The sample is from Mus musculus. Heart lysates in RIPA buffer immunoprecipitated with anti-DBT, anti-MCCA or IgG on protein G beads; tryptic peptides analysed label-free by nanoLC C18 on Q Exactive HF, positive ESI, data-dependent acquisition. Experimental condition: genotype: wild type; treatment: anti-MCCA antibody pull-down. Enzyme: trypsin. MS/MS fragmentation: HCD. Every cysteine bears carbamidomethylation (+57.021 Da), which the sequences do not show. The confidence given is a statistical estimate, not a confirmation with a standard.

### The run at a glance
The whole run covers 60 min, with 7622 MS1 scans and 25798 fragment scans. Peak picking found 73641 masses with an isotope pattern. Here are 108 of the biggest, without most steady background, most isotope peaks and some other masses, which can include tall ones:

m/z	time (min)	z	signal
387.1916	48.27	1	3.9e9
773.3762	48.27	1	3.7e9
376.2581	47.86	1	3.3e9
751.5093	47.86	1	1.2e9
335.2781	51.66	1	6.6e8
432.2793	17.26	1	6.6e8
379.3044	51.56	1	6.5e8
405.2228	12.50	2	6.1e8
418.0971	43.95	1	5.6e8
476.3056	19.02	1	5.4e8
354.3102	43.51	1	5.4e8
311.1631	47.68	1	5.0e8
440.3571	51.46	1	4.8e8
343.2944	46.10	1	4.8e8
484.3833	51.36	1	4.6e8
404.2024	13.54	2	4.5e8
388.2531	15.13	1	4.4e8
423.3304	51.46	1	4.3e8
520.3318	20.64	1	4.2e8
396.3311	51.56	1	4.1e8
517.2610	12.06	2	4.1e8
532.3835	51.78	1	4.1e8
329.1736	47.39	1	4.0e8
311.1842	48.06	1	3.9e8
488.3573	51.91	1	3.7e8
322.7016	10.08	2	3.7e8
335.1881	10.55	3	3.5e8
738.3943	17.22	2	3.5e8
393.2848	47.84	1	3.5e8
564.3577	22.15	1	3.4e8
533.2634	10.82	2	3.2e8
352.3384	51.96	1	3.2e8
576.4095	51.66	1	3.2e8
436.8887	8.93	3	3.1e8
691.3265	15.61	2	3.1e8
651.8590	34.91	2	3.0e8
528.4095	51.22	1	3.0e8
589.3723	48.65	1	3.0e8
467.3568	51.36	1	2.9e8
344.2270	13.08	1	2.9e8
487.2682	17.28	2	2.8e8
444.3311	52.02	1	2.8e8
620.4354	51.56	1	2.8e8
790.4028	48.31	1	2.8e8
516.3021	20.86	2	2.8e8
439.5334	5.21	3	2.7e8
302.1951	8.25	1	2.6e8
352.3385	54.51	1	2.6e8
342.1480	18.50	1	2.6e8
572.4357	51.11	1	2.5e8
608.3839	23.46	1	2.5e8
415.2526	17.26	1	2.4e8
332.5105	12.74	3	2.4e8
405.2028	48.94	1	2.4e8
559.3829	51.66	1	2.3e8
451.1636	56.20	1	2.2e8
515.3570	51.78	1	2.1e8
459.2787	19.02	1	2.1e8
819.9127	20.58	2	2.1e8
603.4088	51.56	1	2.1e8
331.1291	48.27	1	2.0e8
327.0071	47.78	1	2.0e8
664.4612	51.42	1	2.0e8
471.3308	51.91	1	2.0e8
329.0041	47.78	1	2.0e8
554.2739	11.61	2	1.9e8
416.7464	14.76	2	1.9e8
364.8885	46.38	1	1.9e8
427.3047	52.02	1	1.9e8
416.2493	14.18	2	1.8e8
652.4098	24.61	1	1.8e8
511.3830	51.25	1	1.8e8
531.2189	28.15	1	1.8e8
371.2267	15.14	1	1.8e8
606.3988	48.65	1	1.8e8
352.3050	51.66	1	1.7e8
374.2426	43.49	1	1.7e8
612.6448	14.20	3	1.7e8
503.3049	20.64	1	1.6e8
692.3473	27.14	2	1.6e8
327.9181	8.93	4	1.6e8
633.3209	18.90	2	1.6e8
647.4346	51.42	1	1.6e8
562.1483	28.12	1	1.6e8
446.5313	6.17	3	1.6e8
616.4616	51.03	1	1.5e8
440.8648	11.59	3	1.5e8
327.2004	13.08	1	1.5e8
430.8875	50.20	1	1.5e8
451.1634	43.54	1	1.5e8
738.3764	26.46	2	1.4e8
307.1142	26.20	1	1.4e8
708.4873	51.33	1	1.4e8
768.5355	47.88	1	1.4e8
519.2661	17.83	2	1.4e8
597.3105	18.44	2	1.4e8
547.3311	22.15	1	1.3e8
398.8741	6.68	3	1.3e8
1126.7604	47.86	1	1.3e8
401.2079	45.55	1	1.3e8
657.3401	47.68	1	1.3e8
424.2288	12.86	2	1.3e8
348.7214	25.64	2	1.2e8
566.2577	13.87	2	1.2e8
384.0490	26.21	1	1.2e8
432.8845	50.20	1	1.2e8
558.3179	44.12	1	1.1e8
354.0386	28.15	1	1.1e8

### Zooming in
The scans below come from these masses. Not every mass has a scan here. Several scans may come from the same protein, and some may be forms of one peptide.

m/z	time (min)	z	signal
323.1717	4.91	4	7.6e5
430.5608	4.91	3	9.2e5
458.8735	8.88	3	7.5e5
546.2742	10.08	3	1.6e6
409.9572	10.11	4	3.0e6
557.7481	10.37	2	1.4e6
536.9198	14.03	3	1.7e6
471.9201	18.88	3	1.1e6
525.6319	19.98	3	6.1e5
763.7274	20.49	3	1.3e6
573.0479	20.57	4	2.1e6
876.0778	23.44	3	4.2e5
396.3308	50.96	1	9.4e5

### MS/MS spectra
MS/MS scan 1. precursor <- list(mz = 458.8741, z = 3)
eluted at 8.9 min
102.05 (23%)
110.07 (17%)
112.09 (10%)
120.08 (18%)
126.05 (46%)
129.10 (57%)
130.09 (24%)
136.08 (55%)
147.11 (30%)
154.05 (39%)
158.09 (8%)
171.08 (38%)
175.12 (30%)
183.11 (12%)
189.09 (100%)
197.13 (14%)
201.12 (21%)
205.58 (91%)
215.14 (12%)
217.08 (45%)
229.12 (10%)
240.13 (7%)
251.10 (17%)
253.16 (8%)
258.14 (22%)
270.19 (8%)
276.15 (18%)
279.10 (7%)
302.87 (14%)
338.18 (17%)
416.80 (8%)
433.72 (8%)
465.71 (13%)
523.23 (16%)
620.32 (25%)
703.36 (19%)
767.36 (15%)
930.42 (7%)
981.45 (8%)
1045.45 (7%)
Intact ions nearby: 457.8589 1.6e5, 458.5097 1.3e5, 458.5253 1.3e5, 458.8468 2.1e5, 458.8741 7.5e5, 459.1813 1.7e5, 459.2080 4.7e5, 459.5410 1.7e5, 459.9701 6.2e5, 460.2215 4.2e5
Annotation: 147.11 = y(1); 276.15 = y(2); 620.32 = y(5); 767.36 = y(6); 930.42 = y(7); 465.71 = y(7)(2+); 1045.45 = y(8); 523.23 = y(8)(2+); 217.08 = b(2); 129.10 = y(1)-H2O; 130.09 = y(1)-NH3; 258.14 = y(2)-H2O; 703.36 = y(6)-CH4SO; 433.72 = y(7)-CH4SO(2+); 981.45 = y(8)-CH4SO; 189.09 = a(2); 201.12 = LD-CO internal; 229.12 = LD internal; 251.10 = DY-CO internal; 279.10 = DY internal; 102.05 = imm E; 136.08 = imm Y
Proposed peptides: {"SELDYM(+15.99)SKEEK": "firm, 99%"}
From: Titin (Ttn, A2ASS6)

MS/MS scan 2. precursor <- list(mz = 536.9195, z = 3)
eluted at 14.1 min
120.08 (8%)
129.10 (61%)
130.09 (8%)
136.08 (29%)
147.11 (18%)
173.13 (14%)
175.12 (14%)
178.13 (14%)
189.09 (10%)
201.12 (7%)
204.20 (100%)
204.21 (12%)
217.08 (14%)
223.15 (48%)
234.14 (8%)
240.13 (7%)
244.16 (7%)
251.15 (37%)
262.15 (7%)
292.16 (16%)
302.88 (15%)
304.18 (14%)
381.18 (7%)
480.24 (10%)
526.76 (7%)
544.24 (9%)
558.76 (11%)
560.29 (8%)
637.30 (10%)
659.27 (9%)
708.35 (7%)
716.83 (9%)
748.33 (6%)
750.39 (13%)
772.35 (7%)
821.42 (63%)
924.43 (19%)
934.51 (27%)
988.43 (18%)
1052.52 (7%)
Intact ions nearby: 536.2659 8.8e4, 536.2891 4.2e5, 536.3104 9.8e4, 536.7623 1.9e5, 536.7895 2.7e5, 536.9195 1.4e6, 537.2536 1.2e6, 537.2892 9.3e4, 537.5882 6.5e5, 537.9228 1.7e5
Annotation: 147.11 = y(1); 234.14 = y(2); 381.18 = y(3); 544.24 = y(4); 659.27 = y(5); 772.35 = y(6); 988.43 = y(8); 558.76 = y(9)(2+); 748.33 = y(12)(2+); 201.12 = b(2); 708.35 = b(6); 129.10 = y(1)-H2O; 130.09 = y(1)-NH3; 480.24 = y(4)-CH4SO; 924.43 = y(8)-CH4SO; 1052.52 = y(9)-CH4SO; 526.76 = y(9)-CH4SO(2+); 173.13 = a(2); 136.08 = imm Y
Proposed peptides: {"LSEYKSELDYM(+15.99)SK": "firm, 99%"}
From: Titin (Ttn, A2ASS6)
Likely also present: HLALSNNFR (2+), giving 175.12 = y(1); 251.15 = b(2); 637.30 = y(5); 750.39 = b(7); 821.42 = y(7); 934.51 = y(8)

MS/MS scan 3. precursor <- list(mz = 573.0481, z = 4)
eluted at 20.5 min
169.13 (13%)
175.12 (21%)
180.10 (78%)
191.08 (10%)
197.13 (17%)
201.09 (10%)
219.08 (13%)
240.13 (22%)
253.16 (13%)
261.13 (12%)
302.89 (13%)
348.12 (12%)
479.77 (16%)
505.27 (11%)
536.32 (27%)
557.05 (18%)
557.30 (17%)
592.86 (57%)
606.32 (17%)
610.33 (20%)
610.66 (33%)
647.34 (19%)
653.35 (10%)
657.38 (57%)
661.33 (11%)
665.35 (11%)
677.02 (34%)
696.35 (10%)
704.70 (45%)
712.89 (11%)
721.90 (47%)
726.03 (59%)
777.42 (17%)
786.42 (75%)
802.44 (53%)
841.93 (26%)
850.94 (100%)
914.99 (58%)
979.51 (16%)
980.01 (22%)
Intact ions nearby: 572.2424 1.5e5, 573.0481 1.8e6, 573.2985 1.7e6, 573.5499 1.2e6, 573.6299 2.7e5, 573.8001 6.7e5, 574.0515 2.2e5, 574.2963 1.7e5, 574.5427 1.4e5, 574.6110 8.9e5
Annotation: 175.12 = y(1); 505.27 = y(4); 606.32 = y(5); 802.44 = y(7); 479.77 = y(8)(2+); 536.32 = y(9)(2+); 592.86 = y(10)(2+); 657.38 = y(11)(2+); 721.90 = y(12)(2+); 786.42 = y(13)(2+); 850.94 = y(14)(2+); 914.99 = y(15)(2+); 610.33 = y(15)(3+); 979.51 = y(16)(2+); 653.35 = y(16)(3+); 677.02 = y(17)(3+); 726.03 = y(18)(3+); 261.13 = b(2); 712.89 = y(12)-H2O(2+); 777.42 = y(13)-H2O(2+); 841.93 = y(14)-H2O(2+); 197.13 = b(2)-CH4SO; 557.05 = prec-CH4SO(4+); 191.08 = M(+15.99)A-CO internal; 201.09 = AE internal; 219.08 = M(+15.99)A internal; 348.12 = M(+15.99)AE internal; 557.30 = prec-CH4SO(4+) M+1; 610.66 = y(15)(3+) M+1; 980.01 = y(16)(2+) M+1
Proposed peptides: {"IM(+15.99)AEKEEEELLRPVTTTQR": "firm, 99%"}
From: Titin (Ttn, A2ASS6)

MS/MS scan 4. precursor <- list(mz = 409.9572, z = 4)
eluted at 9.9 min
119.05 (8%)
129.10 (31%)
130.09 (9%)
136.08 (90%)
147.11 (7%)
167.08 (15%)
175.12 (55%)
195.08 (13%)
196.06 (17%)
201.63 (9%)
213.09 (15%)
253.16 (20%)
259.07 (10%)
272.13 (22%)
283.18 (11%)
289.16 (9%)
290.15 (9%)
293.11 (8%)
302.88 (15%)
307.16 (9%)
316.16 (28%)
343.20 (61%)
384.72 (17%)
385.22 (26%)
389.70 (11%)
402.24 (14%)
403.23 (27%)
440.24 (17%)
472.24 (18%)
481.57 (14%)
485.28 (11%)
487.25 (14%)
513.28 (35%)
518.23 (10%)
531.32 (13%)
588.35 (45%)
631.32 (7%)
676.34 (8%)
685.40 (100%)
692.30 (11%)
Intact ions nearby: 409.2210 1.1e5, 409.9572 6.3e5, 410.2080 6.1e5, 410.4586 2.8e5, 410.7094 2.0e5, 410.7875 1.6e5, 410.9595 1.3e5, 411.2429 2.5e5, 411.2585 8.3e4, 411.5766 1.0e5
Annotation: 175.12 = y(1); 290.15 = y(2); 403.23 = y(3); 531.32 = y(4); 588.35 = y(5); 685.40 = y(6); 343.20 = y(6)(2+); 385.22 = b(3); 513.28 = b(4); 676.34 = b(5); 272.13 = y(2)-H2O; 472.24 = y(8)-H2O(2+); 253.16 = b(2)-NH3; 485.28 = a(4); 283.18 = PGK internal; 293.11 = YE internal; 136.08 = imm Y
Proposed peptides: {"IRDQYEM(+15.99)PGKLDR": "firm, 99%"}
From: Titin (Ttn, A2ASS6)

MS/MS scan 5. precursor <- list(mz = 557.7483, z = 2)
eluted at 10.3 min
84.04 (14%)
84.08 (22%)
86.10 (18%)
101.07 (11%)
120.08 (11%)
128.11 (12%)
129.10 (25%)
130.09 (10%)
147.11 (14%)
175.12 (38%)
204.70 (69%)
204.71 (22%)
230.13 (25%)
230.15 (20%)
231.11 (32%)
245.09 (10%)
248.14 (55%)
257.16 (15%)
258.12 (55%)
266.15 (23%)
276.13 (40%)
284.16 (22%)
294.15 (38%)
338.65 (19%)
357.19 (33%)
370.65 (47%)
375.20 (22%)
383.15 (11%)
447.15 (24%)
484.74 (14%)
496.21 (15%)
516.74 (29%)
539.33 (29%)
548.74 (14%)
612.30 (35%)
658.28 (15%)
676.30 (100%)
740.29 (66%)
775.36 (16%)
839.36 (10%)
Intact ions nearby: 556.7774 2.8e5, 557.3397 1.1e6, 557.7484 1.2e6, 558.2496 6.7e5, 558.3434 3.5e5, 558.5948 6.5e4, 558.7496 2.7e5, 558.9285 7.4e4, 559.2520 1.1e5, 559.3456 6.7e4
Annotation: 147.11 = y(1); 294.15 = y(2); 496.21 = y(4); 740.29 = y(6); 370.65 = y(6)(2+); 839.36 = y(7); 276.13 = b(2); 375.20 = b(3); 129.10 = y(1)-H2O; 130.09 = y(1)-NH3; 230.15 = y(2)-CH4SO; 676.30 = y(6)-CH4SO; 338.65 = y(6)-CH4SO(2+); 775.36 = y(7)-CH4SO; 258.12 = b(2)-H2O; 357.19 = b(3)-H2O; 101.07 = a(1); 248.14 = a(2); 548.74 = prec-H2O(2+); 245.09 = PM(+15.99) internal; 447.15 = PM(+15.99)SD internal; 84.04 = imm Q-NH3; 84.08 = imm K-NH3; 120.08 = imm F
Proposed peptides: {"QFVPM(+15.99)SDM(+15.99)K": "firm, 99%"}
From: Titin (Ttn, A2ASS6)

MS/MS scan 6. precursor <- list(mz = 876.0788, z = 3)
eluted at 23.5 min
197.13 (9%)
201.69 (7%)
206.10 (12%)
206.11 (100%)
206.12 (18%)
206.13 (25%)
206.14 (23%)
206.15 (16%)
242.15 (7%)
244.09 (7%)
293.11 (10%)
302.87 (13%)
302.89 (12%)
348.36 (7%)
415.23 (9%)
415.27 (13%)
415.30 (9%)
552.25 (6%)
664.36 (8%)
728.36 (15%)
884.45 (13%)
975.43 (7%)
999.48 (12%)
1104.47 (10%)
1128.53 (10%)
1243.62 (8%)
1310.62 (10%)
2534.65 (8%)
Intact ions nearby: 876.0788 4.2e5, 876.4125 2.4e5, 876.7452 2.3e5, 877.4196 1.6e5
Annotation: 728.36 = y(6); 884.45 = y(8); 999.48 = y(9); 1128.53 = y(10); 242.15 = b(2); 664.36 = y(6)-CH4SO; 975.43 = b(8)-NH3; 1104.47 = b(9)-NH3; 552.25 = b(9)-H2O(2+)
Proposed peptides: {"QLENSEKYEITYEDGVATM(+15.99)YVK": "tentative, 60%"}
From: Titin (Ttn, A2ASS6), if the peptide is right

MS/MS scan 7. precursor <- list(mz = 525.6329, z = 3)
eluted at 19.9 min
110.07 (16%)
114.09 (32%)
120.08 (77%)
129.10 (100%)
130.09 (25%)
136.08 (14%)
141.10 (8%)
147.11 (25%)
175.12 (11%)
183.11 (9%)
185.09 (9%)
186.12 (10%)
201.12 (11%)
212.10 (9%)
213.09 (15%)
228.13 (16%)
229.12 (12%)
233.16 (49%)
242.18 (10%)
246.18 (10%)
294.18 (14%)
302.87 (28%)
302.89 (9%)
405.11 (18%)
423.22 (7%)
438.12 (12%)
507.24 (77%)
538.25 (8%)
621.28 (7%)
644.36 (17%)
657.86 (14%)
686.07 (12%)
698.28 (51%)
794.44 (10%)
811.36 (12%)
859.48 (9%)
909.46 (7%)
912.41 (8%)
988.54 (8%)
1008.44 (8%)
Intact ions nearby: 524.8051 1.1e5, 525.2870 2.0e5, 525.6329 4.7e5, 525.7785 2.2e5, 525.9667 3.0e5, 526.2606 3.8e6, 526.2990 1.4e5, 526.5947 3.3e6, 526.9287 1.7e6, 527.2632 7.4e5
Annotation: 147.11 = y(1); 246.18 = y(2); 644.36 = y(6); 859.48 = y(8); 988.54 = y(9); 657.86 = y(12)(2+); 129.10 = y(1)-H2O; 130.09 = y(1)-NH3; 233.16 = a(2); 120.08 = imm F
Proposed peptides: {"FILNVQ(+0.98)SKPTAEVK": "fair, 70%", "FILN(+0.98)VQSKPTAEVK": "speculative, 10%"}
From: Titin (Ttn, A2ASS6)

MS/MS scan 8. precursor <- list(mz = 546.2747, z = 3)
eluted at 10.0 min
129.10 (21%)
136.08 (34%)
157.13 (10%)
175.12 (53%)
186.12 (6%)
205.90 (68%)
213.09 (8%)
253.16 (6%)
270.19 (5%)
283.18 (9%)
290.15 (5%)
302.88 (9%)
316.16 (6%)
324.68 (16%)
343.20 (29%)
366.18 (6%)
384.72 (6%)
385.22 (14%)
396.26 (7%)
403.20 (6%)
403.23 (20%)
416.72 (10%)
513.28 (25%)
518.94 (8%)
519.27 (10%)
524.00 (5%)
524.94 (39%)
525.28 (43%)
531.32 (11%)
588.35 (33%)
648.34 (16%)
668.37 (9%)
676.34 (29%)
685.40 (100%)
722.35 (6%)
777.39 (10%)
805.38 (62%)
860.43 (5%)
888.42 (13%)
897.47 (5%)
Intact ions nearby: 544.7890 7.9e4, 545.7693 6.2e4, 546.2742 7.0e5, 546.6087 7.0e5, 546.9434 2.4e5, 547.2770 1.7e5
Same neutral mass as scan 4, in a different charge state and at about the same time. Recurring here: that scan's b(5), y(1), y(2), y(3), y(4), y(5), y(6) and y(6)(2+).
Annotation: 175.12 = y(1); 290.15 = y(2); 403.23 = y(3); 531.32 = y(4); 588.35 = y(5); 685.40 = y(6); 343.20 = y(6)(2+); 416.72 = y(7)(2+); 270.19 = b(2); 385.22 = b(3); 513.28 = b(4); 676.34 = b(5); 805.38 = b(6); 403.20 = b(6)(2+); 668.37 = y(6)-NH3; 384.72 = y(7)-CH4SO(2+); 897.47 = y(8)-CH4SO; 253.16 = b(2)-NH3; 888.42 = b(7)-CH4SO; 648.34 = a(5); 777.39 = a(6); 524.94 = prec-CH4SO(3+); 186.12 = GK internal; 283.18 = PGK internal; 396.26 = PGKL internal; 136.08 = imm Y; 525.28 = prec-CH4SO(3+) M+1
Proposed peptides: {"IRDQYEM(+15.99)PGKLDR": "firm, 99%"}
From: Titin (Ttn, A2ASS6)

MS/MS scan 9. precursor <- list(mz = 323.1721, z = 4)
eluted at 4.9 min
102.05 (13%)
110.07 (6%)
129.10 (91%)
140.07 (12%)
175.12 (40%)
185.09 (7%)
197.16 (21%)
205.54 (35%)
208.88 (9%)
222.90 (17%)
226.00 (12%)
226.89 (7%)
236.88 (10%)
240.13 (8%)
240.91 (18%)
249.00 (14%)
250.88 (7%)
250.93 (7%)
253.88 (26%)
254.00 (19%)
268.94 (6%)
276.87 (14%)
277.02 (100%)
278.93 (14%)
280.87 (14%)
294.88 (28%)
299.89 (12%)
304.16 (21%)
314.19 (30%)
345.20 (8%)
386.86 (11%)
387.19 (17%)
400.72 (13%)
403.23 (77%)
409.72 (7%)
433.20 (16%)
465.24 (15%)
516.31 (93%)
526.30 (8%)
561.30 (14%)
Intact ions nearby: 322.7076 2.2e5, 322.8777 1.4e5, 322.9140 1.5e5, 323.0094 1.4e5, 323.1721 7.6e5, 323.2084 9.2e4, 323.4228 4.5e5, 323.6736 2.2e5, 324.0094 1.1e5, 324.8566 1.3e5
Annotation: 175.12 = y(1); 304.16 = y(2); 433.20 = y(3); 561.30 = y(4); 345.20 = y(5)(2+); 409.72 = y(6)(2+); 400.72 = y(6)-H2O(2+); 465.24 = y(7)-H2O(2+); 102.05 = imm E
Proposed peptides: {"LQTEEKKEER": "good, 90%"}
From: Titin (Ttn, A2ASS6)

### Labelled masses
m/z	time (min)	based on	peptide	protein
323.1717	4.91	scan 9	LQTEEKKEER	Ttn
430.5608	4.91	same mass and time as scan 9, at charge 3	LQTEEKKEER	Ttn
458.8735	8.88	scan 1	SELDYM(+15.99)SKEEK	Ttn
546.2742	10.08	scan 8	IRDQYEM(+15.99)PGKLDR	Ttn
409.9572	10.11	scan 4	IRDQYEM(+15.99)PGKLDR	Ttn
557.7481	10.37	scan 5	QFVPM(+15.99)SDM(+15.99)K	Ttn
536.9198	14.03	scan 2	LSEYKSELDYM(+15.99)SK	Ttn
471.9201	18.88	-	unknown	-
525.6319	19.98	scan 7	FILNVQ(+0.98)SKPTAEVK (site uncertain)	Ttn
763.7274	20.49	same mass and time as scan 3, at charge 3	IM(+15.99)AEKEEEELLRPVTTTQR	Ttn
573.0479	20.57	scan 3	IM(+15.99)AEKEEEELLRPVTTTQR	Ttn
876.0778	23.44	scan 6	QLENSEKYEITYEDGVATM(+15.99)YVK (uncertain)	Ttn, if the peptide is right
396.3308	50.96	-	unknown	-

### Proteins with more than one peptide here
- Scans 1, 2, 3, 4, 5, 7, 8 and 9: 7 peptides of Titin (Ttn, A2ASS6). These scans cover residues 33745-33754, 33781-33789, 33794-33806, 33985-34019 and 34182-34195 of its 35213 residues. Scan 6 may belong here too.